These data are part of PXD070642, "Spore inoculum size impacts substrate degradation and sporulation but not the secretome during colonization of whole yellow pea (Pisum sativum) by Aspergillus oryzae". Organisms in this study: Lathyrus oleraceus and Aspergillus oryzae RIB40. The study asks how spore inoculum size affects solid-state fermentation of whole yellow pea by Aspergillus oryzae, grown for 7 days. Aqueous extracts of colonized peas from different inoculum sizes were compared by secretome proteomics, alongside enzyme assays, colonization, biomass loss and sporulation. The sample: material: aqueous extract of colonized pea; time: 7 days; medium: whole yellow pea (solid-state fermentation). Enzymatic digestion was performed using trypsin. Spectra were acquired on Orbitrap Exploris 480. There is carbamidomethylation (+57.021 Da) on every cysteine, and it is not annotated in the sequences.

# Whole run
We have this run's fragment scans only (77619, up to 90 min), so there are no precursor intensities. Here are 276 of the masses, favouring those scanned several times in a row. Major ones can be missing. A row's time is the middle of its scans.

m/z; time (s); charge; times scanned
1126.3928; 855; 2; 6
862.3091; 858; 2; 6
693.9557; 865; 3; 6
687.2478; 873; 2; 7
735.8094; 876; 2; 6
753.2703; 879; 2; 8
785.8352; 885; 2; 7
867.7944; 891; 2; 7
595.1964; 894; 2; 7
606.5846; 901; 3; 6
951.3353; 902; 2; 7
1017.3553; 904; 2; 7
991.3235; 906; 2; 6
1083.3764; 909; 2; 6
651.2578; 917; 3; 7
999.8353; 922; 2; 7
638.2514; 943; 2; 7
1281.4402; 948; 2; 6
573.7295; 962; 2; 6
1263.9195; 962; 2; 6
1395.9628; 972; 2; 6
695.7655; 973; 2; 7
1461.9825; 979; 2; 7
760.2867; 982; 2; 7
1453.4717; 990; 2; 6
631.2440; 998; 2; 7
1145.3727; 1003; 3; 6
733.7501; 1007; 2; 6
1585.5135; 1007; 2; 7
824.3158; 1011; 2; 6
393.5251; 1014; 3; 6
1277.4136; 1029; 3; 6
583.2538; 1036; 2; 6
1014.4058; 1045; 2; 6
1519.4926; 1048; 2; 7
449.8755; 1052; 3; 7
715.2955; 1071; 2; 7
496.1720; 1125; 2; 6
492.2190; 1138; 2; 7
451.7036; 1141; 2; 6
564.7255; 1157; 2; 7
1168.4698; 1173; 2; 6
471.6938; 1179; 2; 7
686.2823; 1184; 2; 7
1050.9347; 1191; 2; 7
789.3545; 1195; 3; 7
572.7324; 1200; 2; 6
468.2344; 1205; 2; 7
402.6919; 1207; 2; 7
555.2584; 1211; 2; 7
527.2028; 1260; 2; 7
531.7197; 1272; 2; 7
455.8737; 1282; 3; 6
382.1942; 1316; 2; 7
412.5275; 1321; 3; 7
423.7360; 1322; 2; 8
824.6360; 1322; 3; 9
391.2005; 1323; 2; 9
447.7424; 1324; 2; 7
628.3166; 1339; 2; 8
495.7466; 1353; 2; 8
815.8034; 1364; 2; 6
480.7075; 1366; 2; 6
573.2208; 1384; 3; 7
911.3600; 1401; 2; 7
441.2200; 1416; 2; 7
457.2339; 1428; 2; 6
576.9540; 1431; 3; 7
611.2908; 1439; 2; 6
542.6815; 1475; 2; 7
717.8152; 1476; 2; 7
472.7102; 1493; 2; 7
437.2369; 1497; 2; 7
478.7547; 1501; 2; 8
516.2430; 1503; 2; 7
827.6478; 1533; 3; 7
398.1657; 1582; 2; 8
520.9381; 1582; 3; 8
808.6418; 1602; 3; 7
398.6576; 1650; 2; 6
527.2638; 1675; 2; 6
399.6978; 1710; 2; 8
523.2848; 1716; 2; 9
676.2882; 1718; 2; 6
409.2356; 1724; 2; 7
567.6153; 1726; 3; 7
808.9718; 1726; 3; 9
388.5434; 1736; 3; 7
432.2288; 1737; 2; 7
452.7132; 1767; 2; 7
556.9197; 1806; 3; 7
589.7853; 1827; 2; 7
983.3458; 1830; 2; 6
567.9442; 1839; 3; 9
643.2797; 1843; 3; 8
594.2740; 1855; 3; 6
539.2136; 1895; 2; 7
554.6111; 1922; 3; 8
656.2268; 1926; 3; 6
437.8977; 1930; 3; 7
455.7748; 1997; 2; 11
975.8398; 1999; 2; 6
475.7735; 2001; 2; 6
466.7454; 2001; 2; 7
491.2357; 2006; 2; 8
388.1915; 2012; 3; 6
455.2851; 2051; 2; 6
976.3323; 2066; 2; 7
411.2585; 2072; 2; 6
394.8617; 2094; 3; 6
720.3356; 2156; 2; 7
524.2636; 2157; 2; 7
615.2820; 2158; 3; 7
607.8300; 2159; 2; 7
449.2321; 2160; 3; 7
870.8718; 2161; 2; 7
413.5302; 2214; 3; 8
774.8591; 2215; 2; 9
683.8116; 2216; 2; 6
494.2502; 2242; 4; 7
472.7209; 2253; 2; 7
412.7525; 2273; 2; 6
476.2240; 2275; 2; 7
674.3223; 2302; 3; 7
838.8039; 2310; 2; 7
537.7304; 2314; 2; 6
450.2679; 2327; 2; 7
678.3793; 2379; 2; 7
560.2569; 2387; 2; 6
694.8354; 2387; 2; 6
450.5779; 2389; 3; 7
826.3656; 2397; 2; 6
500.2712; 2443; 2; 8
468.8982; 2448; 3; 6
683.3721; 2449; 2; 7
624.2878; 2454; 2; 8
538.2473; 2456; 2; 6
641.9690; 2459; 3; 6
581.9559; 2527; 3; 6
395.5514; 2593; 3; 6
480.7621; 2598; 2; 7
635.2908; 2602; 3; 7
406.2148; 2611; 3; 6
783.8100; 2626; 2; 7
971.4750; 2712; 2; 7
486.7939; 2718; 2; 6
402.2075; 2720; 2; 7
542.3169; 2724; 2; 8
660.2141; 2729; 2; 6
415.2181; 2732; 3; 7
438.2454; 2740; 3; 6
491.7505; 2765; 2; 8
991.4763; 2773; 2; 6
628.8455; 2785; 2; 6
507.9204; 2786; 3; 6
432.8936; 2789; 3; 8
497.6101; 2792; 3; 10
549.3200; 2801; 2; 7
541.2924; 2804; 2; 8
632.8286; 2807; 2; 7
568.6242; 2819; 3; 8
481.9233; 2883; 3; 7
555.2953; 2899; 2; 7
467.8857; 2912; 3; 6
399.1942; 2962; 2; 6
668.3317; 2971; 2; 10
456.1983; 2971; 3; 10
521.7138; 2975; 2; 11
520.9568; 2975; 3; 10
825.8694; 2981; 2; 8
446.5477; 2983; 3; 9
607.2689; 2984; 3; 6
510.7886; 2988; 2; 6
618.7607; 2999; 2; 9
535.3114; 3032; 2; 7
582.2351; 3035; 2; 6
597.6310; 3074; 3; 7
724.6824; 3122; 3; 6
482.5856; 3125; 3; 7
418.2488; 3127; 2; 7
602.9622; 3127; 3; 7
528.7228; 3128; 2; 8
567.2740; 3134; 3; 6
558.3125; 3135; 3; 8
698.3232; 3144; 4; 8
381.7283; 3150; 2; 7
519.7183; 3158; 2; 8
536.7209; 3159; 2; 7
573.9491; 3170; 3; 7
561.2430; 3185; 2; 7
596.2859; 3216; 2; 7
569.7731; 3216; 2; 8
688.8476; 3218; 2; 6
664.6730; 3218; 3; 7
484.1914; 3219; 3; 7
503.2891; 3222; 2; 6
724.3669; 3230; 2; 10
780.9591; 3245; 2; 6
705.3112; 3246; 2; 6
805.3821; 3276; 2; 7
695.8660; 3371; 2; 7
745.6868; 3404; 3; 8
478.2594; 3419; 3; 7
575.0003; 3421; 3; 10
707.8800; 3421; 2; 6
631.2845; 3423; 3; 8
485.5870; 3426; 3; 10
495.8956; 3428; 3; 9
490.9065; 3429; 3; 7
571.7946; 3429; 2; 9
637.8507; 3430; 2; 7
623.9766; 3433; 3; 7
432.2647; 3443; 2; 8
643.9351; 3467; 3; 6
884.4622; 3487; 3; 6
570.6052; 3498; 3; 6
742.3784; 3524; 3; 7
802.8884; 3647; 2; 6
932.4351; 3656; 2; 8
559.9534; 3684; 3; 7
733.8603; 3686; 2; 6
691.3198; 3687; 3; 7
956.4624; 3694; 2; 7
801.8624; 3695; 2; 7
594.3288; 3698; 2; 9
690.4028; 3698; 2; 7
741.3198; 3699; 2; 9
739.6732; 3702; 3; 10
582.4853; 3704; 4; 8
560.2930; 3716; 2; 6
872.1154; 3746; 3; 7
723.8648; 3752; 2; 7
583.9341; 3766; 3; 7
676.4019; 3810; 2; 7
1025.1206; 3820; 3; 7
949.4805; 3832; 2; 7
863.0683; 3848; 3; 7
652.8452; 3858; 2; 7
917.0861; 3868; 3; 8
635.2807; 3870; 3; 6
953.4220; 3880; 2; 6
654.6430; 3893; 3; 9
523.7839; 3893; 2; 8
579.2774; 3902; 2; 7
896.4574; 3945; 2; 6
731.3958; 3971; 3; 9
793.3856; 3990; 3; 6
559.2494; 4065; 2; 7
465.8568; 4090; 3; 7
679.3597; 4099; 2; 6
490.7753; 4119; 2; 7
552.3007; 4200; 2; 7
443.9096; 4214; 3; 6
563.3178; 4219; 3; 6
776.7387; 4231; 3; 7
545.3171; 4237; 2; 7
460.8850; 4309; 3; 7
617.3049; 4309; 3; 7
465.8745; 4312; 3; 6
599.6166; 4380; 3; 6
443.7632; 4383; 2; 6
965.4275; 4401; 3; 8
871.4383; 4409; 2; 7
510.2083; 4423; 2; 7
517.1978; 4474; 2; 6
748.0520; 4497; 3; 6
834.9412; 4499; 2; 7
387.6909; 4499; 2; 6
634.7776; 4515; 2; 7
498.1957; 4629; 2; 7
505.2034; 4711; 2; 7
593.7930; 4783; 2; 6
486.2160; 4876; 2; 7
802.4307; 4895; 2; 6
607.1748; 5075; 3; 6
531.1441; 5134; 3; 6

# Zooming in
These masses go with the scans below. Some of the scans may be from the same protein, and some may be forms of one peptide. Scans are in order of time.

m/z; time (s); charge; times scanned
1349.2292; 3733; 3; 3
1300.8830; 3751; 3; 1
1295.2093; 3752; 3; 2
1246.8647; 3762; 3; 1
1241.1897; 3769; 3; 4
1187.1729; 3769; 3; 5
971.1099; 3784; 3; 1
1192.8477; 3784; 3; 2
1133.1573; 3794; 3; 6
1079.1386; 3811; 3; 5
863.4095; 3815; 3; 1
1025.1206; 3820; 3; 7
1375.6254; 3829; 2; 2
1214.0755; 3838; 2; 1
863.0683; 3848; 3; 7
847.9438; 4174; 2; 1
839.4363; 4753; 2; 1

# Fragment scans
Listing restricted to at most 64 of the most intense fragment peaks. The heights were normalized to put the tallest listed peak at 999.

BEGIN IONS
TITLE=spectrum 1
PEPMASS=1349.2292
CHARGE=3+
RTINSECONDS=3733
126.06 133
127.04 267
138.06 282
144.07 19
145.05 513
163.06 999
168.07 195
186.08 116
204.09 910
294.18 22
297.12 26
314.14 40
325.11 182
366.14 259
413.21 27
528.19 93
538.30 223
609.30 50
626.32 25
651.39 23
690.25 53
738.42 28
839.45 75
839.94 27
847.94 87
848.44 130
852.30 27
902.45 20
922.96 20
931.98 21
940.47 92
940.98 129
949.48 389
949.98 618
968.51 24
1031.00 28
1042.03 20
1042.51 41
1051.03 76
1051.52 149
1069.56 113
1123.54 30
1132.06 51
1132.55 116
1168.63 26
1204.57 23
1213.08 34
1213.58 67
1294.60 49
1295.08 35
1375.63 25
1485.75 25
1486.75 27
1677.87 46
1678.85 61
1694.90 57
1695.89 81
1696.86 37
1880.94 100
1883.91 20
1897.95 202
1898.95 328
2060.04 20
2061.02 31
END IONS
Hits:
  QGQVN[Glycan:HexNAc2Hex12]VTETSLPFFK	90%
Annotated peaks: y2+ 294.18 | y4+ 538.30 | y5+ 651.39 | y6+ 738.42 | y8+ 968.51 | y9+ 1069.56 | y10+ 1168.63 | b3+ 314.14 | b4+ 413.21 | b6+ 626.32 | b3-NH3+ 297.12 | b6-NH3+ 609.30 | HexNAc fragment oxonium 138.06 | HexNAc fragment oxonium 144.07 | HexNAc-2H2O oxonium 168.07 | HexNAc-H2O oxonium 186.08 | HexNAc oxonium 204.09 | HexHexNAc oxonium 366.14 | Hex2HexNAc oxonium 528.19 | Y0++ 847.94 | Y1++ 949.48 | Y4++ 1213.08 | Y1+ 1897.95 | Y0++ M+1 848.44 | Y1++ M+1 949.98 | Y4++ M+1 1213.58 | Y1+ M+1 1898.95

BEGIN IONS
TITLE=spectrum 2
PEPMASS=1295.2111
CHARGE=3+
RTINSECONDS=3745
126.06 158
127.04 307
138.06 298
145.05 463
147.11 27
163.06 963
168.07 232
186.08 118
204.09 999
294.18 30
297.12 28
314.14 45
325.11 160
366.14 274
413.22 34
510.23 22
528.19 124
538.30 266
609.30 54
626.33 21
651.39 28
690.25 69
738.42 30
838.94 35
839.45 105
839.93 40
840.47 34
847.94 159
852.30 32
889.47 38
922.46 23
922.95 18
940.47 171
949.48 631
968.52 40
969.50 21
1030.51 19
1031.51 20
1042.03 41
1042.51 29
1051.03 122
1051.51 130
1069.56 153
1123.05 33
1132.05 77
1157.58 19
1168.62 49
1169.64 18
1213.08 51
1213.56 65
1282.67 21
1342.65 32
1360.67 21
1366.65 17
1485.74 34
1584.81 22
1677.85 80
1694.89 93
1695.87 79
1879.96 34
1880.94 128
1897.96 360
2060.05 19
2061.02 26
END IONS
Hits:
  QGQVN[Glycan:HexNAc2Hex11]VTETSLPFFK	90%
Annotated peaks: y1+ 147.11 | y2+ 294.18 | y4+ 538.30 | y5+ 651.39 | y6+ 738.42 | y9+ 1069.56 | y10+ 1168.62 | y11+ 1282.67 | b3+ 314.14 | b4+ 413.22 | b6+ 626.33 | b11+ 1157.58 | b3-NH3+ 297.12 | b5-NH3+ 510.23 | b6-NH3+ 609.30 | HexNAc fragment oxonium 138.06 | HexNAc-2H2O oxonium 168.07 | HexNAc-H2O oxonium 186.08 | HexNAc oxonium 204.09 | HexHexNAc oxonium 366.14 | Hex2HexNAc oxonium 528.19 | Y0++ 847.94 | Y1++ 949.48 | Y2++ 1051.03 | Y3++ 1132.05 | Y4++ 1213.08 | Y0+ 1694.89 | Y1+ 1897.96

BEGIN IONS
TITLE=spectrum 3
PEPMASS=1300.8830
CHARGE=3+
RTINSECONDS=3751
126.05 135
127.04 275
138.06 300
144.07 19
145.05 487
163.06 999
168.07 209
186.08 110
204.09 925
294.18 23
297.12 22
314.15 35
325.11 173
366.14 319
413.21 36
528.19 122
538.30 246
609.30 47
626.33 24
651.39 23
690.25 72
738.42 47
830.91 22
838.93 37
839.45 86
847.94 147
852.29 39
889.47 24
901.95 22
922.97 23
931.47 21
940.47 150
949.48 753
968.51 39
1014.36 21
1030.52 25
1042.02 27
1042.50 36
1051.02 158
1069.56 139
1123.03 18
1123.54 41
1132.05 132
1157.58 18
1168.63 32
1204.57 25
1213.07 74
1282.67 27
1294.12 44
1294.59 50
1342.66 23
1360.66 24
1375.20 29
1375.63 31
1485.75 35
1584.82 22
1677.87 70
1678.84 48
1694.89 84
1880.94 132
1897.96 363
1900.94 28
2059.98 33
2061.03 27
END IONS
Hits:
  QGQVNVTETSLPFFK carrying about 2206 Da of N-glycan of unsettled composition	90%
Annotated peaks: y2+ 294.18 | y4+ 538.30 | y5+ 651.39 | y6+ 738.42 | y8+ 968.51 | y9+ 1069.56 | y10+ 1168.63 | y11+ 1282.67 | b3+ 314.15 | b4+ 413.21 | b6+ 626.33 | b11+ 1157.58 | b3-NH3+ 297.12 | b6-NH3+ 609.30 | HexNAc fragment oxonium 138.06 | HexNAc fragment oxonium 144.07 | HexNAc-2H2O oxonium 168.07 | HexNAc-H2O oxonium 186.08 | HexNAc oxonium 204.09 | HexHexNAc oxonium 366.14 | Hex2HexNAc oxonium 528.19 | Y0++ 847.94 | Y1++ 949.48 | Y2++ 1051.02 | Y3++ 1132.05 | Y4++ 1213.07 | Y0+ 1694.89 | Y1+ 1897.96

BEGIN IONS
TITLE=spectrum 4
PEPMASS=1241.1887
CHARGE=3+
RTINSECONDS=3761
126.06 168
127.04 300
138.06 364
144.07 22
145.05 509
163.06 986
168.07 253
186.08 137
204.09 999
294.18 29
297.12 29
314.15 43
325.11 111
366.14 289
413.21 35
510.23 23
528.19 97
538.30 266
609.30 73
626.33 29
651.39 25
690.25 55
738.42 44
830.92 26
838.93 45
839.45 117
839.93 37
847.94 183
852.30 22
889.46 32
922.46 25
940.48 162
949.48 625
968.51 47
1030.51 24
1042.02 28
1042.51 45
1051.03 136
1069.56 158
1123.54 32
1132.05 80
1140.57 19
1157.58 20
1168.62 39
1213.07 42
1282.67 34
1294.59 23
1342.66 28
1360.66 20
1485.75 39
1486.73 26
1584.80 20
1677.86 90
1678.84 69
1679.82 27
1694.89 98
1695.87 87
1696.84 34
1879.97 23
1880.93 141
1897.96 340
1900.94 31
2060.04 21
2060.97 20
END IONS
Hits:
  QGQVN[Glycan:HexNAc2Hex10]VTETSLPFFK	90%
Annotated peaks: y2+ 294.18 | y4+ 538.30 | y5+ 651.39 | y6+ 738.42 | y8+ 968.51 | y9+ 1069.56 | y10+ 1168.62 | y11+ 1282.67 | b3+ 314.15 | b4+ 413.21 | b6+ 626.33 | b11+ 1157.58 | b3-NH3+ 297.12 | b5-NH3+ 510.23 | b6-NH3+ 609.30 | HexNAc fragment oxonium 138.06 | HexNAc fragment oxonium 144.07 | HexNAc-2H2O oxonium 168.07 | HexNAc-H2O oxonium 186.08 | HexNAc oxonium 204.09 | HexHexNAc oxonium 366.14 | Hex2HexNAc oxonium 528.19 | Y0++ 847.94 | Y1++ 949.48 | Y2++ 1051.03 | Y3++ 1132.05 | Y4++ 1213.07 | Y0+ 1694.89 | Y1+ 1897.96

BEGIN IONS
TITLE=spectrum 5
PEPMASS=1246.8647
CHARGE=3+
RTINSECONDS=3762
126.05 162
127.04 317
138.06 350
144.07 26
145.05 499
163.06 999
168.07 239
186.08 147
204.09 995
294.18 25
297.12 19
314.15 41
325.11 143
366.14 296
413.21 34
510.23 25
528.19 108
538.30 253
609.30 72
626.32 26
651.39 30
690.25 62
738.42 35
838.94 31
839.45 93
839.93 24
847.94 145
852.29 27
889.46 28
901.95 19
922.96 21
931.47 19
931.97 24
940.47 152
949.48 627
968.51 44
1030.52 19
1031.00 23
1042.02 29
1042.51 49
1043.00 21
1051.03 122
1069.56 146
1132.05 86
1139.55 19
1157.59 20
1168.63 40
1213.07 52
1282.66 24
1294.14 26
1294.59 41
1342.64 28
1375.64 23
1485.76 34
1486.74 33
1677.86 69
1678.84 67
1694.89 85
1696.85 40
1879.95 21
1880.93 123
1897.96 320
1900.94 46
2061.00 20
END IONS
Hits:
  QGQVNVTETSLPFFK carrying about 2044 Da of N-glycan of unsettled composition	90%
Annotated peaks: y2+ 294.18 | y4+ 538.30 | y5+ 651.39 | y6+ 738.42 | y7+ 839.45 | y8+ 968.51 | y9+ 1069.56 | y10+ 1168.63 | y11+ 1282.66 | b3+ 314.15 | b4+ 413.21 | b6+ 626.32 | b11+ 1157.59 | b3-NH3+ 297.12 | b5-NH3+ 510.23 | b6-NH3+ 609.30 | HexNAc fragment oxonium 138.06 | HexNAc fragment oxonium 144.07 | HexNAc-2H2O oxonium 168.07 | HexNAc-H2O oxonium 186.08 | HexNAc oxonium 204.09 | HexHexNAc oxonium 366.14 | Hex2HexNAc oxonium 528.19 | Y0++ 847.94 | Y1++ 949.48 | Y2++ 1051.03 | Y3++ 1132.05 | Y4++ 1213.07 | Y0+ 1694.89 | Y1+ 1897.96

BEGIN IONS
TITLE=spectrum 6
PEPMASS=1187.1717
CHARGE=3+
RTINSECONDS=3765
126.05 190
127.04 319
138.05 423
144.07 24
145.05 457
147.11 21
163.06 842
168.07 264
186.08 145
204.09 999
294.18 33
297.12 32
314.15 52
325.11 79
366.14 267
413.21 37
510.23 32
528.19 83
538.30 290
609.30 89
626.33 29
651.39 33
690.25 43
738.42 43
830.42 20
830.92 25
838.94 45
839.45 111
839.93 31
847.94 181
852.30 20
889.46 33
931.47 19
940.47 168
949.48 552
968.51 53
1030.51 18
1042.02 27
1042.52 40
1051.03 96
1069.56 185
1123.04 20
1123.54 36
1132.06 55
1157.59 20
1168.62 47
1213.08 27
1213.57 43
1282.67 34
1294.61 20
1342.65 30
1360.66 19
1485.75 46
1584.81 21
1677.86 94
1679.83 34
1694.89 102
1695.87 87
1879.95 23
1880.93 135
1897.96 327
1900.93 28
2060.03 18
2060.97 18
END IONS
Hits:
  QGQVN[Glycan:HexNAc2Hex9]VTETSLPFFK	90%
Annotated peaks: y1+ 147.11 | y2+ 294.18 | y4+ 538.30 | y5+ 651.39 | y6+ 738.42 | y8+ 968.51 | y9+ 1069.56 | y10+ 1168.62 | y11+ 1282.67 | b3+ 314.15 | b4+ 413.21 | b6+ 626.33 | b3-NH3+ 297.12 | b5-NH3+ 510.23 | b6-NH3+ 609.30 | HexNAc fragment oxonium 138.05 | HexNAc fragment oxonium 144.07 | HexNAc-2H2O oxonium 168.07 | HexNAc-H2O oxonium 186.08 | HexNAc oxonium 204.09 | HexHexNAc oxonium 366.14 | Hex2HexNAc oxonium 528.19 | Y0++ 847.94 | Y1++ 949.48 | Y2++ 1051.03 | Y3++ 1132.06 | Y4++ 1213.08 | Y0+ 1694.89 | Y1+ 1897.96 | Y4++ M+1 1213.57

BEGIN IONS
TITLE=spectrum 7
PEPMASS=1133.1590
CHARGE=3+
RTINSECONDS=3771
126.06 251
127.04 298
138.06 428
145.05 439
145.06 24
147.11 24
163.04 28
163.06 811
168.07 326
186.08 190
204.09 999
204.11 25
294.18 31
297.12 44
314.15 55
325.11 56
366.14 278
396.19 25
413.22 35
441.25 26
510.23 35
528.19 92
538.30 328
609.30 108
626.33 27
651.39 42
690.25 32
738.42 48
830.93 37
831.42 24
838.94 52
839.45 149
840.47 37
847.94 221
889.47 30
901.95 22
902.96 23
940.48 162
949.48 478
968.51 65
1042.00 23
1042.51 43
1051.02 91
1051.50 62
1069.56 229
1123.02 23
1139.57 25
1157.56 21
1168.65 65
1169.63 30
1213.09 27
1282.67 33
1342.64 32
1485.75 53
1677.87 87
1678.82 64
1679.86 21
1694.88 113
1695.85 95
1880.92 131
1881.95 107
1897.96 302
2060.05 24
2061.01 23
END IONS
Hits:
  QGQVN[Glycan:HexNAc2Hex8]VTETSLPFFK	90%
Annotated peaks: y1+ 147.11 | y2+ 294.18 | y3+ 441.25 | y4+ 538.30 | y5+ 651.39 | y6+ 738.42 | y8+ 968.51 | y9+ 1069.56 | y11+ 1282.67 | b3+ 314.15 | b4+ 413.22 | b6+ 626.33 | b3-NH3+ 297.12 | b4-NH3+ 396.19 | b5-NH3+ 510.23 | b6-NH3+ 609.30 | b11-H2O+ 1139.57 | HexNAc fragment oxonium 138.06 | HexNAc-2H2O oxonium 168.07 | HexNAc-H2O oxonium 186.08 | HexNAc oxonium 204.09 | HexHexNAc oxonium 366.14 | Hex2HexNAc oxonium 528.19 | Y0++ 847.94 | Y1++ 949.48 | Y2++ 1051.02 | Y0+ 1694.88 | Y1+ 1897.96

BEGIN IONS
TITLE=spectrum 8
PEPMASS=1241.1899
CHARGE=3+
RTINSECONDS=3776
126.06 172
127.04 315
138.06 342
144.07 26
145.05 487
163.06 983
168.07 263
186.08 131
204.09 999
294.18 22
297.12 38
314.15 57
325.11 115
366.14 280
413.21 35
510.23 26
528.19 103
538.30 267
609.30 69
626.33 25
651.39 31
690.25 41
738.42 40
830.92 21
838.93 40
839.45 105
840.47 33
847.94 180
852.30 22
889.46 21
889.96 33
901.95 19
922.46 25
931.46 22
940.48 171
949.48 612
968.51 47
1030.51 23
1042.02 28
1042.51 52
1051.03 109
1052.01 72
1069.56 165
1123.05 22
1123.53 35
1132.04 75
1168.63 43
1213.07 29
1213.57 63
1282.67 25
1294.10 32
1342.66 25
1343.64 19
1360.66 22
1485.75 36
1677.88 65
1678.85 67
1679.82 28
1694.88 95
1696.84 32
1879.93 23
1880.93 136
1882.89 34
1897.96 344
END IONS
Hits:
  QGQVNVTETSLPFFK carrying about 2027 Da of N-glycan of unsettled composition	90%
Annotated peaks: y2+ 294.18 | y4+ 538.30 | y5+ 651.39 | y6+ 738.42 | y8+ 968.51 | y9+ 1069.56 | y10+ 1168.63 | y11+ 1282.67 | b3+ 314.15 | b4+ 413.21 | b6+ 626.33 | b3-NH3+ 297.12 | b5-NH3+ 510.23 | b6-NH3+ 609.30 | HexNAc fragment oxonium 138.06 | HexNAc fragment oxonium 144.07 | HexNAc-2H2O oxonium 168.07 | HexNAc-H2O oxonium 186.08 | HexNAc oxonium 204.09 | HexHexNAc oxonium 366.14 | Hex2HexNAc oxonium 528.19 | Y0++ 847.94 | Y1++ 949.48 | Y2++ 1051.03 | Y3++ 1132.04 | Y4++ 1213.07 | Y5++ 1294.10 | Y0+ 1694.88 | Y1+ 1897.96 | Y4++ M+1 1213.57

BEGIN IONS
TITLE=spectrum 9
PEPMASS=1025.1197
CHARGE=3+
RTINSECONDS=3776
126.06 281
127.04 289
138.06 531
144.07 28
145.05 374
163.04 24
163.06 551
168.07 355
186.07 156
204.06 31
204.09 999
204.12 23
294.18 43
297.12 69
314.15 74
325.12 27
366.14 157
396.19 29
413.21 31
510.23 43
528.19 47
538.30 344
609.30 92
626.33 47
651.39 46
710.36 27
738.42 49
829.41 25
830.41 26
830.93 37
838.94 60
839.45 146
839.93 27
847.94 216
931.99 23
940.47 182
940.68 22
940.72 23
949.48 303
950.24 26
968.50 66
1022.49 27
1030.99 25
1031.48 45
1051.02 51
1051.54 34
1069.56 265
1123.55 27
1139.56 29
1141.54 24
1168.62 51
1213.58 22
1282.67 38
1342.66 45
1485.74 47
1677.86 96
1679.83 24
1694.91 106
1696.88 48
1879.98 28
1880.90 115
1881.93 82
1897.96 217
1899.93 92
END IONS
Hits:
  QGQVN[Glycan:HexNAc2Hex6]VTETSLPFFK	90%
Annotated peaks: y2+ 294.18 | y4+ 538.30 | y5+ 651.39 | y6+ 738.42 | y7+ 839.45 | y8+ 968.50 | y9+ 1069.56 | y10+ 1168.62 | y11+ 1282.67 | b3+ 314.15 | b4+ 413.21 | b6+ 626.33 | y9-H2O+ 1051.54 | b3-NH3+ 297.12 | b4-NH3+ 396.19 | b5-NH3+ 510.23 | b6-NH3+ 609.30 | b7-NH3+ 710.36 | b11-H2O+ 1139.56 | HexNAc fragment oxonium 138.06 | HexNAc fragment oxonium 144.07 | HexNAc-2H2O oxonium 168.07 | HexNAc-H2O oxonium 186.07 | HexNAc oxonium 204.09 | HexHexNAc oxonium 366.14 | Hex2HexNAc oxonium 528.19 | Y0++ 847.94 | Y1++ 949.48 | Y2++ 1051.02 | Y0+ 1694.91 | Y1+ 1897.96

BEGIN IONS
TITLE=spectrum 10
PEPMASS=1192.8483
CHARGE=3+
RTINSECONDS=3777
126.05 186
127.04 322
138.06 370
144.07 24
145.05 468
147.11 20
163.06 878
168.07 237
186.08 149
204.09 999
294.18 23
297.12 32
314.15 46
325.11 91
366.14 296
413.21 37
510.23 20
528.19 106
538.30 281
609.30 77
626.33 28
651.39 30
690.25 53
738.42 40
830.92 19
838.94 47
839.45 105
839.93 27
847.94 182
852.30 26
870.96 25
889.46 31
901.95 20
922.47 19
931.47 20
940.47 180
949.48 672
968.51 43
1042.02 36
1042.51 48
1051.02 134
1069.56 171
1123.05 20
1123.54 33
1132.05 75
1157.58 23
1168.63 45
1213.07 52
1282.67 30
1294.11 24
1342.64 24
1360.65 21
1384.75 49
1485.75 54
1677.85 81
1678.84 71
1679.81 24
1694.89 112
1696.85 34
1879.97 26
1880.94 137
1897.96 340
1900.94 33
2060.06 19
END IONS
Hits:
  QGQVNVTETSLPFFK plus an N-glycan near 1882 Da; its composition is open	90%
Annotated peaks: y1+ 147.11 | y2+ 294.18 | y4+ 538.30 | y5+ 651.39 | y6+ 738.42 | y8+ 968.51 | y9+ 1069.56 | y10+ 1168.63 | y11+ 1282.67 | b3+ 314.15 | b4+ 413.21 | b6+ 626.33 | b11+ 1157.58 | b3-NH3+ 297.12 | b5-NH3+ 510.23 | b6-NH3+ 609.30 | HexNAc fragment oxonium 138.06 | HexNAc fragment oxonium 144.07 | HexNAc-2H2O oxonium 168.07 | HexNAc-H2O oxonium 186.08 | HexNAc oxonium 204.09 | HexHexNAc oxonium 366.14 | Hex2HexNAc oxonium 528.19 | Y0++ 847.94 | Y1++ 949.48 | Y2++ 1051.02 | Y3++ 1132.05 | Y4++ 1213.07 | Y5++ 1294.11 | Y0+ 1694.89 | Y1+ 1897.96

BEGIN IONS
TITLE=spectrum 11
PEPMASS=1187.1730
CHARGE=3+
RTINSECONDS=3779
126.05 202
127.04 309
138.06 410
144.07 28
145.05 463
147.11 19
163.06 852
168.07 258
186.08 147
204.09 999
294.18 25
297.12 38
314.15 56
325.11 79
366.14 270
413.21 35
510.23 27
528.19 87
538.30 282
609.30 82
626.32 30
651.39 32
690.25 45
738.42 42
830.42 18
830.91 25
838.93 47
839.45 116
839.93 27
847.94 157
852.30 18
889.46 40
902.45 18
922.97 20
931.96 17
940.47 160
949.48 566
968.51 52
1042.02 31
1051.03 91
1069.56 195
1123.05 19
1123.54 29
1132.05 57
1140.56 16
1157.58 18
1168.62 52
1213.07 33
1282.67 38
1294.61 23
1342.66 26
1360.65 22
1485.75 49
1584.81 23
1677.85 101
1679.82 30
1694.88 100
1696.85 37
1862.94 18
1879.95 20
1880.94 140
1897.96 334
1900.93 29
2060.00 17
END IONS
Hits:
  QGQVN[Glycan:HexNAc2Hex9]VTETSLPFFK	90%
Annotated peaks: y1+ 147.11 | y2+ 294.18 | y4+ 538.30 | y5+ 651.39 | y6+ 738.42 | y8+ 968.51 | y9+ 1069.56 | y10+ 1168.62 | y11+ 1282.67 | b3+ 314.15 | b4+ 413.21 | b6+ 626.32 | b11+ 1157.58 | b3-NH3+ 297.12 | b5-NH3+ 510.23 | b6-NH3+ 609.30 | b11-NH3+ 1140.56 | HexNAc fragment oxonium 138.06 | HexNAc fragment oxonium 144.07 | HexNAc-2H2O oxonium 168.07 | HexNAc-H2O oxonium 186.08 | HexNAc oxonium 204.09 | HexHexNAc oxonium 366.14 | Hex2HexNAc oxonium 528.19 | Y0++ 847.94 | Y1++ 949.48 | Y2++ 1051.03 | Y3++ 1132.05 | Y4++ 1213.07 | Y0+ 1694.88 | Y1+ 1897.96

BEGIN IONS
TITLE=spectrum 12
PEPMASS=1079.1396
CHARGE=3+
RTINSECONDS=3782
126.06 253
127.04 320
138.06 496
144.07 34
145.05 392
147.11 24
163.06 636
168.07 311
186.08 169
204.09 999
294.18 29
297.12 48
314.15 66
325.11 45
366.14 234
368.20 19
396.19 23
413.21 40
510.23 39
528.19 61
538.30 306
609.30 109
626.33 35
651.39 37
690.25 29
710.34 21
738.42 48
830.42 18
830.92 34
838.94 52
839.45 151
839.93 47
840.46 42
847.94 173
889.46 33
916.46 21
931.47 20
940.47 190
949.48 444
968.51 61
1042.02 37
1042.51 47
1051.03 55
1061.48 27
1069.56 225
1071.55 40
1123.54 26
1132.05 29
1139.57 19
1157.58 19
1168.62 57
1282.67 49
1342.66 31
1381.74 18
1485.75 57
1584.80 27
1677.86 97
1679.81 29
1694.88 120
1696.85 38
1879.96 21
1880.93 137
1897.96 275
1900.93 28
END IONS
Hits:
  QGQVN[Glycan:HexNAc2Hex7]VTETSLPFFK	90%
Annotated peaks: y1+ 147.11 | y2+ 294.18 | y4+ 538.30 | y5+ 651.39 | y6+ 738.42 | y8+ 968.51 | y9+ 1069.56 | y10+ 1168.62 | y11+ 1282.67 | y12+ 1381.74 | b3+ 314.15 | b4+ 413.21 | b6+ 626.33 | b11+ 1157.58 | b3-NH3+ 297.12 | b4-NH3+ 396.19 | b5-NH3+ 510.23 | b6-NH3+ 609.30 | b7-NH3+ 710.34 | b11-H2O+ 1139.57 | HexNAc fragment oxonium 138.06 | HexNAc fragment oxonium 144.07 | HexNAc-2H2O oxonium 168.07 | HexNAc-H2O oxonium 186.08 | HexNAc oxonium 204.09 | HexHexNAc oxonium 366.14 | Hex2HexNAc oxonium 528.19 | Y0++ 847.94 | Y1++ 949.48 | Y2++ 1051.03 | Y3++ 1132.05 | Y0+ 1694.88 | Y1+ 1897.96

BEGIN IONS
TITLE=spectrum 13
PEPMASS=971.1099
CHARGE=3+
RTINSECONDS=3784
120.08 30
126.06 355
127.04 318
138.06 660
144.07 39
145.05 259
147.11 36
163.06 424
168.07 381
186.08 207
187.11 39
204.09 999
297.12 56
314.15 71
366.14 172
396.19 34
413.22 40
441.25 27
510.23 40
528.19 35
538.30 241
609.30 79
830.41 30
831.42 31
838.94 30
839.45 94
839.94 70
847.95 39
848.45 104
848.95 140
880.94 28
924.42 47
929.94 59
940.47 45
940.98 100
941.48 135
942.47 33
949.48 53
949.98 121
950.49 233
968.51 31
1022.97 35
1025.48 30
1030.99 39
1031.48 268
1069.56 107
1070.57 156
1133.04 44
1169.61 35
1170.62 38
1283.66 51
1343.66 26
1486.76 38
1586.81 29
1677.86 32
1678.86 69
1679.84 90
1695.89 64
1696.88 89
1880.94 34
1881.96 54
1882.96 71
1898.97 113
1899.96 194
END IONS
Hits:
  QGQVN[Glycan:HexNAc2Hex5]VTETSLPFFK	90%
Annotated peaks: y1+ 147.11 | y3+ 441.25 | y4+ 538.30 | y8+ 968.51 | y9+ 1069.56 | b3+ 314.15 | b4+ 413.22 | b3-NH3+ 297.12 | b4-NH3+ 396.19 | b5-NH3+ 510.23 | b6-NH3+ 609.30 | HexNAc fragment oxonium 138.06 | HexNAc fragment oxonium 144.07 | HexNAc-2H2O oxonium 168.07 | HexNAc-H2O oxonium 186.08 | HexNAc oxonium 204.09 | HexHexNAc oxonium 366.14 | Hex2HexNAc oxonium 528.19 | Y0++ 847.95 | Y1++ 949.48 | imm F 120.08

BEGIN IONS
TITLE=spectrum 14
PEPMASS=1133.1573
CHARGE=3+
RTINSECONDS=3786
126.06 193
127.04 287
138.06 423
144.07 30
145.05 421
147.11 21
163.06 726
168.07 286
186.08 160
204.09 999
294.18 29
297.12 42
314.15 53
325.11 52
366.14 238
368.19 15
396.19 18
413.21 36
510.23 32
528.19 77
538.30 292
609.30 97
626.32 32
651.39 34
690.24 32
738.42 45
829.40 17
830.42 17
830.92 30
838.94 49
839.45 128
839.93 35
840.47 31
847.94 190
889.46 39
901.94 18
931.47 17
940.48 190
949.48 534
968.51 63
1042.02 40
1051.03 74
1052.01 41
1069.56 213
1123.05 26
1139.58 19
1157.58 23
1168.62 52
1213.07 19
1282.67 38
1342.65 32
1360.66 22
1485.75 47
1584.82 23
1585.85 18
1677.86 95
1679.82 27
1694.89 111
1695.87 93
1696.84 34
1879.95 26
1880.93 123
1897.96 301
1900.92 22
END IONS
Hits:
  QGQVN[Glycan:HexNAc2Hex8]VTETSLPFFK	90%
Annotated peaks: y1+ 147.11 | y2+ 294.18 | y4+ 538.30 | y5+ 651.39 | y6+ 738.42 | y8+ 968.51 | y9+ 1069.56 | y10+ 1168.62 | y11+ 1282.67 | b3+ 314.15 | b4+ 413.21 | b6+ 626.32 | b11+ 1157.58 | b3-NH3+ 297.12 | b4-NH3+ 396.19 | b5-NH3+ 510.23 | b6-NH3+ 609.30 | b11-H2O+ 1139.58 | HexNAc fragment oxonium 138.06 | HexNAc fragment oxonium 144.07 | HexNAc-2H2O oxonium 168.07 | HexNAc-H2O oxonium 186.08 | HexNAc oxonium 204.09 | HexHexNAc oxonium 366.14 | Hex2HexNAc oxonium 528.19 | Y0++ 847.94 | Y1++ 949.48 | Y2++ 1051.03 | Y4++ 1213.07 | Y0+ 1694.89 | Y1+ 1897.96

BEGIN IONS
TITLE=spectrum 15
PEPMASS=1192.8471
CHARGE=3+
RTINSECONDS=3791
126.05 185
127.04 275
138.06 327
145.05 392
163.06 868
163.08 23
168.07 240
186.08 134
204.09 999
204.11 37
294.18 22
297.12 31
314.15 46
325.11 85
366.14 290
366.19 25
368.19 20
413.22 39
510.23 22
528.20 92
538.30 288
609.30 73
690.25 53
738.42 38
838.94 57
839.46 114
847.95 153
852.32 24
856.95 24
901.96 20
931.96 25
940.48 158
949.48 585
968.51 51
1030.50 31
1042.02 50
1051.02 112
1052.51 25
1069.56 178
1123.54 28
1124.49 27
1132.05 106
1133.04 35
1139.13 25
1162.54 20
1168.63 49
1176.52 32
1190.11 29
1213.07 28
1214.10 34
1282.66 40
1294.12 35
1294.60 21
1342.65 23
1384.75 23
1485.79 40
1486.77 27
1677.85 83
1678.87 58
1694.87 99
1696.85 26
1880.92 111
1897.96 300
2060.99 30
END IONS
Hits:
  QGQVNVTETSLPFFK plus an N-glycan near 1882 Da; its composition is open	90%
Annotated peaks: y2+ 294.18 | y4+ 538.30 | y6+ 738.42 | y7+ 839.46 | y8+ 968.51 | y9+ 1069.56 | y10+ 1168.63 | y11+ 1282.66 | b3+ 314.15 | b4+ 413.22 | b3-NH3+ 297.12 | b5-NH3+ 510.23 | b6-NH3+ 609.30 | HexNAc fragment oxonium 138.06 | HexNAc-2H2O oxonium 168.07 | HexNAc-H2O oxonium 186.08 | HexNAc oxonium 204.09 | HexHexNAc oxonium 366.14 | Hex2HexNAc oxonium 528.20 | Y0++ 847.95 | Y1++ 949.48 | Y2++ 1051.02 | Y3++ 1132.05 | Y4++ 1213.07 | Y5++ 1294.12 | Y0+ 1694.87 | Y1+ 1897.96

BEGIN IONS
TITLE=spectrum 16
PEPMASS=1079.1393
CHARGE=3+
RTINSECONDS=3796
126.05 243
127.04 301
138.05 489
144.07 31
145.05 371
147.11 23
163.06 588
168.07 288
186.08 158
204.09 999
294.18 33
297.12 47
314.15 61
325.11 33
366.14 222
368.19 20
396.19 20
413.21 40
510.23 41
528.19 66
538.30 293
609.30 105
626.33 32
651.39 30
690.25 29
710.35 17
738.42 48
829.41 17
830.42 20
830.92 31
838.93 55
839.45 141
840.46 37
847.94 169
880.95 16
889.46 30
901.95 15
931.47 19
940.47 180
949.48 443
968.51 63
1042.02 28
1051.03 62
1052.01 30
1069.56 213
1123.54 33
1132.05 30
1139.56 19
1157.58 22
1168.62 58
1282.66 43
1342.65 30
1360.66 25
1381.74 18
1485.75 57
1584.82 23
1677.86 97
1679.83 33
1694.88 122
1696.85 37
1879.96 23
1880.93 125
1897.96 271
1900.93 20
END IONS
Hits:
  QGQVN[Glycan:HexNAc2Hex7]VTETSLPFFK	90%
Annotated peaks: y1+ 147.11 | y2+ 294.18 | y4+ 538.30 | y5+ 651.39 | y6+ 738.42 | y8+ 968.51 | y9+ 1069.56 | y10+ 1168.62 | y11+ 1282.66 | y12+ 1381.74 | b3+ 314.15 | b4+ 413.21 | b6+ 626.33 | b11+ 1157.58 | b3-NH3+ 297.12 | b4-NH3+ 396.19 | b5-NH3+ 510.23 | b6-NH3+ 609.30 | b7-NH3+ 710.35 | b11-H2O+ 1139.56 | HexNAc fragment oxonium 138.05 | HexNAc fragment oxonium 144.07 | HexNAc-2H2O oxonium 168.07 | HexNAc-H2O oxonium 186.08 | HexNAc oxonium 204.09 | HexHexNAc oxonium 366.14 | Hex2HexNAc oxonium 528.19 | Y0++ 847.94 | Y1++ 949.48 | Y2++ 1051.03 | Y3++ 1132.05 | Y0+ 1694.88 | Y1+ 1897.96

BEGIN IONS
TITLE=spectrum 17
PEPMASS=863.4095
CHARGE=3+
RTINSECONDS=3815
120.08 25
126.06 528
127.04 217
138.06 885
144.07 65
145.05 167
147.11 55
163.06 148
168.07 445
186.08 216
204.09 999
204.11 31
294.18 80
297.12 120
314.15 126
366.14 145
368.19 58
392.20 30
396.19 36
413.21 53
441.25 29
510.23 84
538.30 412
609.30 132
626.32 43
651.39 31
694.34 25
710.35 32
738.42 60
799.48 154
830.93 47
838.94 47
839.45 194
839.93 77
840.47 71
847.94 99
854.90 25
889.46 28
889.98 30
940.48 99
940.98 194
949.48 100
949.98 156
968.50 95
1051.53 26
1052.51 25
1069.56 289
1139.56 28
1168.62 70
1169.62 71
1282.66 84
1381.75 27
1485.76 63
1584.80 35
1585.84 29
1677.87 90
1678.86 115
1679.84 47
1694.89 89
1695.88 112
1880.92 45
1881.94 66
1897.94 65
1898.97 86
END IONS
Hits:
  QGQVNVTETSLPFFK with an N-glycan of about 892 Da, composition not settled, taking the precursor as the M+1 isotope peak	90%
Annotated peaks: y1+ 147.11 | y2+ 294.18 | y3+ 441.25 | y4+ 538.30 | y5+ 651.39 | y6+ 738.42 | y7+ 839.45 | y8+ 968.50 | y9+ 1069.56 | y10+ 1168.62 | y11+ 1282.66 | y12+ 1381.75 | b3+ 314.15 | b4+ 413.21 | b6+ 626.32 | y9-H2O+ 1051.53 | y9-NH3+ 1052.51 | b3-NH3+ 297.12 | b4-NH3+ 396.19 | b5-NH3+ 510.23 | b6-NH3+ 609.30 | b7-NH3+ 710.35 | b11-H2O+ 1139.56 | HexNAc fragment oxonium 138.06 | HexNAc fragment oxonium 144.07 | HexNAc-2H2O oxonium 168.07 | HexNAc-H2O oxonium 186.08 | HexNAc oxonium 204.09 | HexHexNAc oxonium 366.14 | Y0++ 847.94 | Y1++ 949.48 | Y0+ 1694.89 | Y1+ 1897.94 | int(PFF) 392.20 | imm F 120.08 | Y1++ M+1 949.98 | y10+ M+1 1169.62 | Y0+ M+1 1695.88

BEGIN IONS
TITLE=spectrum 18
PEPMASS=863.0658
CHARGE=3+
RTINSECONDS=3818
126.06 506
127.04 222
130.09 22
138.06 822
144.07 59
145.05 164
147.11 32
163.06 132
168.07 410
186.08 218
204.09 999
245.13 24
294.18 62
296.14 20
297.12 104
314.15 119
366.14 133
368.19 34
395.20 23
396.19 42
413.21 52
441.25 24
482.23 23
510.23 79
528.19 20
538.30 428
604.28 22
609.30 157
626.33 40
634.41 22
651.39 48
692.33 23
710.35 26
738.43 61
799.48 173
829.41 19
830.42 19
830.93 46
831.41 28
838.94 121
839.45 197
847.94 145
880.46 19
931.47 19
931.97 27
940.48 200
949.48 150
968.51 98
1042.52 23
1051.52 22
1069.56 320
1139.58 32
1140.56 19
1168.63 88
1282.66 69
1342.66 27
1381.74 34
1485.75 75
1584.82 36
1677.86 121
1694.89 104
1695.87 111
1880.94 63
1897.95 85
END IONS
Hits:
  QGQVN[Glycan:HexNAc2Hex3]VTETSLPFFK	90%
Annotated peaks: y1+ 147.11 | y2+ 294.18 | y3+ 441.25 | y4+ 538.30 | y5+ 651.39 | y6+ 738.43 | y7+ 839.45 | y8+ 968.51 | y9+ 1069.56 | y10+ 1168.63 | y11+ 1282.66 | y12+ 1381.74 | b3+ 314.15 | b4+ 413.21 | b6+ 626.33 | y1-NH3+ 130.09 | b3-H2O+ 296.14 | b3-NH3+ 297.12 | b4-H2O+ 395.20 | b4-NH3+ 396.19 | b5-NH3+ 510.23 | b6-NH3+ 609.30 | b7-NH3+ 710.35 | b11-H2O+ 1139.58 | b11-NH3+ 1140.56 | HexNAc fragment oxonium 138.06 | HexNAc fragment oxonium 144.07 | HexNAc-2H2O oxonium 168.07 | HexNAc-H2O oxonium 186.08 | HexNAc oxonium 204.09 | HexHexNAc oxonium 366.14 | Hex2HexNAc oxonium 528.19 | Y0++ 847.94 | Y1++ 949.48 | Y0+ 1694.89 | Y1+ 1897.95 | int(PF) 245.13

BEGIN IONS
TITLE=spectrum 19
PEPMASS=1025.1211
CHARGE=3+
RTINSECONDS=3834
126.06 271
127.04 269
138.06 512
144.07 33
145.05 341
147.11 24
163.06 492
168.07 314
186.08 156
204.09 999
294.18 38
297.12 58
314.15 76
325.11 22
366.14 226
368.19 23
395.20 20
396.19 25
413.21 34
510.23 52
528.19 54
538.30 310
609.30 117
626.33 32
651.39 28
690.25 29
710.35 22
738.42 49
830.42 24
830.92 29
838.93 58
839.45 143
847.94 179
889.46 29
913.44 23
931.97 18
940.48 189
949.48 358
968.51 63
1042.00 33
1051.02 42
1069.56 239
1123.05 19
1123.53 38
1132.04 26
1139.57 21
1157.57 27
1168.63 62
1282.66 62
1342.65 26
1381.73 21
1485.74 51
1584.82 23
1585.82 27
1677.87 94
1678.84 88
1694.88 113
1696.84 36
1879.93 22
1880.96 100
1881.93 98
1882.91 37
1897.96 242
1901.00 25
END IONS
Hits:
  QGQVN[Glycan:HexNAc2Hex6]VTETSLPFFK	90%
Annotated peaks: y1+ 147.11 | y2+ 294.18 | y4+ 538.30 | y5+ 651.39 | y6+ 738.42 | y8+ 968.51 | y9+ 1069.56 | y10+ 1168.63 | y11+ 1282.66 | y12+ 1381.73 | b3+ 314.15 | b4+ 413.21 | b6+ 626.33 | b11+ 1157.57 | b3-NH3+ 297.12 | b4-H2O+ 395.20 | b4-NH3+ 396.19 | b5-NH3+ 510.23 | b6-NH3+ 609.30 | b7-NH3+ 710.35 | b11-H2O+ 1139.57 | HexNAc fragment oxonium 138.06 | HexNAc fragment oxonium 144.07 | HexNAc-2H2O oxonium 168.07 | HexNAc-H2O oxonium 186.08 | HexNAc oxonium 204.09 | HexHexNAc oxonium 366.14 | Hex2HexNAc oxonium 528.19 | Y0++ 847.94 | Y1++ 949.48 | Y2++ 1051.02 | Y3++ 1132.04 | Y0+ 1694.88 | Y1+ 1897.96

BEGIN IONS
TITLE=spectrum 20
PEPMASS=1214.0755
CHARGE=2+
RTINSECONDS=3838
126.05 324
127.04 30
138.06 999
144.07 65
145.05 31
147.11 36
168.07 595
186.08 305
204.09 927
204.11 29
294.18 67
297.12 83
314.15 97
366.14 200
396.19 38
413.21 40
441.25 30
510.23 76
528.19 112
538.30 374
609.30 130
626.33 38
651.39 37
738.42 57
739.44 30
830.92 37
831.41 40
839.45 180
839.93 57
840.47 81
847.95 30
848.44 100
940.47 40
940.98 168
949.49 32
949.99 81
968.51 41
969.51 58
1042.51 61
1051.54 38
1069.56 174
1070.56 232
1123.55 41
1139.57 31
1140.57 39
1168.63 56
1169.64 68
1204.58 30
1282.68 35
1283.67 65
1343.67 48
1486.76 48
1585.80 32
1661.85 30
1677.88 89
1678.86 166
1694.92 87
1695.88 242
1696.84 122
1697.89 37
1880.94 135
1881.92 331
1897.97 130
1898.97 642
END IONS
Hits:
  QGQVN[Glycan:HexNAc2Hex2]VTETSLPFFK with an M+2 precursor	90%
Annotated peaks: y1+ 147.11 | y2+ 294.18 | y3+ 441.25 | y4+ 538.30 | y5+ 651.39 | y6+ 738.42 | y8+ 968.51 | y9+ 1069.56 | y10+ 1168.63 | y11+ 1282.68 | b3+ 314.15 | b4+ 413.21 | b6+ 626.33 | y9-H2O+ 1051.54 | b3-NH3+ 297.12 | b4-NH3+ 396.19 | b5-NH3+ 510.23 | b6-NH3+ 609.30 | b11-H2O+ 1139.57 | b11-NH3+ 1140.57 | HexNAc fragment oxonium 138.06 | HexNAc fragment oxonium 144.07 | HexNAc-2H2O oxonium 168.07 | HexNAc-H2O oxonium 186.08 | HexNAc oxonium 204.09 | HexHexNAc oxonium 366.14 | Hex2HexNAc oxonium 528.19 | Y0++ 847.95 | Y1++ 949.49 | Y1+ 1897.97 | Y1++ M+1 949.99 | y8+ M+1 969.51 | y9+ M+1 1070.56 | y10+ M+1 1169.64 | Y1+ M+1 1898.97

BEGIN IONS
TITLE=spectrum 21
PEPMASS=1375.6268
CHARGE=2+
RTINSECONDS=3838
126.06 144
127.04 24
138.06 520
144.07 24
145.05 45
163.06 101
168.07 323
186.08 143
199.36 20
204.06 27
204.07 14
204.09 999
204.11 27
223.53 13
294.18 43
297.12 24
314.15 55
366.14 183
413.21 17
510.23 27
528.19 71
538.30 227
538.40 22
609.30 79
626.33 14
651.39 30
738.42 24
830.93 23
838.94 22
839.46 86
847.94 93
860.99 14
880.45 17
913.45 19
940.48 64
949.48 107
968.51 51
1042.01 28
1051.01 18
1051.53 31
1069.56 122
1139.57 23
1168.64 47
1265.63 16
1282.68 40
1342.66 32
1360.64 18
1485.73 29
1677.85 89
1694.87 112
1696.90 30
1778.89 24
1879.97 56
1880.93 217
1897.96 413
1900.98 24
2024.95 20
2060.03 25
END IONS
Hits:
  QGQVN[Glycan:HexNAc2Hex4]VTETSLPFFK with an M+1 precursor	90%
Annotated peaks: y2+ 294.18 | y4+ 538.30 | y5+ 651.39 | y6+ 738.42 | y7+ 839.46 | y8+ 968.51 | y9+ 1069.56 | y10+ 1168.64 | y11+ 1282.68 | b3+ 314.15 | b4+ 413.21 | b6+ 626.33 | y11-NH3+ 1265.63 | b3-NH3+ 297.12 | b5-NH3+ 510.23 | b6-NH3+ 609.30 | b11-H2O+ 1139.57 | HexNAc fragment oxonium 138.06 | HexNAc fragment oxonium 144.07 | HexNAc-2H2O oxonium 168.07 | HexNAc-H2O oxonium 186.08 | HexNAc oxonium 204.09 | HexHexNAc oxonium 366.14 | Hex2HexNAc oxonium 528.19 | Y0++ 847.94 | Y1++ 949.48 | Y2++ 1051.01 | Y0+ 1694.87 | Y1+ 1897.96

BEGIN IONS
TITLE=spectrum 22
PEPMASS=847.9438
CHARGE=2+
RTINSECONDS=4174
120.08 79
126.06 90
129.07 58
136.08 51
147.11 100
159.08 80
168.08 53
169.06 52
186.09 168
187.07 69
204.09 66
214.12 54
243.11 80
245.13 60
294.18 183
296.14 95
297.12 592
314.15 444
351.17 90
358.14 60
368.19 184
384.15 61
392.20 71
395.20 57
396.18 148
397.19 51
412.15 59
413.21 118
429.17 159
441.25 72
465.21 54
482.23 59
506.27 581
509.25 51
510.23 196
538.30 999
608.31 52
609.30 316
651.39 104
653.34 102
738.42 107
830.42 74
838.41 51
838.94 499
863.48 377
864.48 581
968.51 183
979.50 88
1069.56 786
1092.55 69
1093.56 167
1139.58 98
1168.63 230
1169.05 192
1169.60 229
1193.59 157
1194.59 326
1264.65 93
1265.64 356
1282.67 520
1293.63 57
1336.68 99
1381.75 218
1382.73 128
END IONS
Hits:
  QGQVNVTETSLPFFK	99%
Annotated peaks: y1+ 147.11 | y2+ 294.18 | y3+ 441.25 | y4+ 538.30 | y5+ 651.39 | y6+ 738.42 | y8+ 968.51 | y9+ 1069.56 | y10+ 1168.63 | y11+ 1282.67 | y12+ 1381.75 | b2+ 186.09 | b3+ 314.15 | b4+ 413.21 | y11-H2O+ 1264.65 | y11-NH3+ 1265.64 | b2-H2O+ 168.08 | b2-NH3+ 169.06 | b3-H2O+ 296.14 | b3-NH3+ 297.12 | b4-H2O+ 395.20 | b4-NH3+ 396.18 | b5-H2O+ 509.25 | b5-NH3+ 510.23 | b6-H2O+ 608.31 | b6-NH3+ 609.30 | b8-H2O+ 838.41 | b11-H2O+ 1139.58 | p-H2O++ 838.94 | int(VN) 214.12 | int(PF) 245.13 | int(PFF) 392.20 | imm F 120.08
Probable second peptide in the scan: DAGNAATNDPLFPFSR, 2+, precursor 846.90. Ions: b2+ 187.07 | b4+ 358.14 | b5+ 429.17 | y4+ 506.27 | y5+ 653.34 | y7+ 863.48 | y9+ 1092.55 | y10+ 1193.59

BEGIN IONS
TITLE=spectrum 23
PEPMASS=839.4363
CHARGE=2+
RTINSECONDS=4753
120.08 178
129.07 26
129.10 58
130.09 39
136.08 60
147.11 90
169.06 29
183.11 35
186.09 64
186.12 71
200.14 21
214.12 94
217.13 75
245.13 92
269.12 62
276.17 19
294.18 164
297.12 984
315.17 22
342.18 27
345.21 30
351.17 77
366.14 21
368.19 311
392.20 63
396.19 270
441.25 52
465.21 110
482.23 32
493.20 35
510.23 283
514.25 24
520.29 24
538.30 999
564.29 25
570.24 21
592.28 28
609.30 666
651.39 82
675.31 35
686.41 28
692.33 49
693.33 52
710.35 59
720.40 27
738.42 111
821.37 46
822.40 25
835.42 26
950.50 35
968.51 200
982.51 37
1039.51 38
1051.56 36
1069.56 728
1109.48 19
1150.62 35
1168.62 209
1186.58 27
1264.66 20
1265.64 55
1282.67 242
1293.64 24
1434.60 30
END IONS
Relative to scan 22, the neutral mass is about 17.02 Da lighter. The peaks in common include that scan's y3+, y4+, y5+, y6+, y8+, y9+, y10+ and y11+.
Hits:
  [Gln->pyro-Glu]-QGQVNVTETSLPFFK	90%
Annotated peaks: y1+ 147.11 | y2+ 294.18 | y3+ 441.25 | y4+ 538.30 | y5+ 651.39 | y6+ 738.42 | y8+ 968.51 | y9+ 1069.56 | y10+ 1168.62 | y11+ 1282.67 | b2+ 169.06 | b3+ 297.12 | b4+ 396.19 | b5+ 510.23 | b6+ 609.30 | b7+ 710.35 | y1-H2O+ 129.10 | y1-NH3+ 130.09 | y2-H2O+ 276.17 | y4-H2O+ 520.29 | y6-H2O+ 720.40 | y8-H2O+ 950.50 | y10-H2O+ 1150.62 | y11-H2O+ 1264.66 | y11-NH3+ 1265.64 | b5-NH3+ 493.20 | b6-NH3+ 592.28 | b7-H2O+ 692.33 | b7-NH3+ 693.33 | b8-H2O+ 821.37 | a3+ 269.12 | a4+ 368.19 | a5+ 482.23 | int(GQ) 186.09 | int(VN-CO) 186.12 | int(VN) 214.12 | int(PF-CO) 217.13 | int(PF) 245.13 | int(NVT) 315.17 | int(QVN) 342.18 | int(PFF) 392.20 | imm F 120.08

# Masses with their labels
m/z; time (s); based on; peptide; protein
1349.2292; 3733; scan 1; QGQVN[Glycan:HexNAc2Hex12]VTETSLPFFK; glucan 1,4-alpha-glucosidase (Q2ULP9)
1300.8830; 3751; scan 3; QGQVNVTETSLPFFK with an N-glycan of about 2206 Da, composition not settled; glucan 1,4-alpha-glucosidase (Q2ULP9)
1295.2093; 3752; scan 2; QGQVN[Glycan:HexNAc2Hex11]VTETSLPFFK; glucan 1,4-alpha-glucosidase (Q2ULP9)
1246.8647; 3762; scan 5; QGQVNVTETSLPFFK, glycosylated (about 2044 Da of glycan, composition uncertain); glucan 1,4-alpha-glucosidase (Q2ULP9)
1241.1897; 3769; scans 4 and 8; QGQVN[Glycan:HexNAc2Hex10]VTETSLPFFK; glucan 1,4-alpha-glucosidase (Q2ULP9)
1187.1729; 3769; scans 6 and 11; QGQVN[Glycan:HexNAc2Hex9]VTETSLPFFK; glucan 1,4-alpha-glucosidase (Q2ULP9)
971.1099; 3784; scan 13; QGQVN[Glycan:HexNAc2Hex5]VTETSLPFFK; glucan 1,4-alpha-glucosidase (Q2ULP9)
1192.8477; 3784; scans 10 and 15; QGQVNVTETSLPFFK carrying about 1882 Da of N-glycan of unsettled composition; glucan 1,4-alpha-glucosidase (Q2ULP9)
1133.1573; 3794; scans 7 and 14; QGQVN[Glycan:HexNAc2Hex8]VTETSLPFFK; glucan 1,4-alpha-glucosidase (Q2ULP9)
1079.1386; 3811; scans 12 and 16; QGQVN[Glycan:HexNAc2Hex7]VTETSLPFFK; glucan 1,4-alpha-glucosidase (Q2ULP9)
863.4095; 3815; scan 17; QGQVNVTETSLPFFK with an N-glycan of about 892 Da, composition not settled, taking the precursor as the M+1 isotope peak; glucan 1,4-alpha-glucosidase (Q2ULP9)
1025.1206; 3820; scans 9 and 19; QGQVN[Glycan:HexNAc2Hex6]VTETSLPFFK; glucan 1,4-alpha-glucosidase (Q2ULP9)
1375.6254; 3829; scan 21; QGQVN[Glycan:HexNAc2Hex4]VTETSLPFFK with an M+1 precursor; glucan 1,4-alpha-glucosidase (Q2ULP9)
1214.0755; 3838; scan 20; QGQVN[Glycan:HexNAc2Hex2]VTETSLPFFK with an M+2 precursor; glucan 1,4-alpha-glucosidase (Q2ULP9)
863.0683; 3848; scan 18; QGQVN[Glycan:HexNAc2Hex3]VTETSLPFFK; glucan 1,4-alpha-glucosidase (Q2ULP9)
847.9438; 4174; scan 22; QGQVNVTETSLPFFK; glucan 1,4-alpha-glucosidase (Q2ULP9)
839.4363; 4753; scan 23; [Gln->pyro-Glu]-QGQVNVTETSLPFFK; glucan 1,4-alpha-glucosidase (Q2ULP9)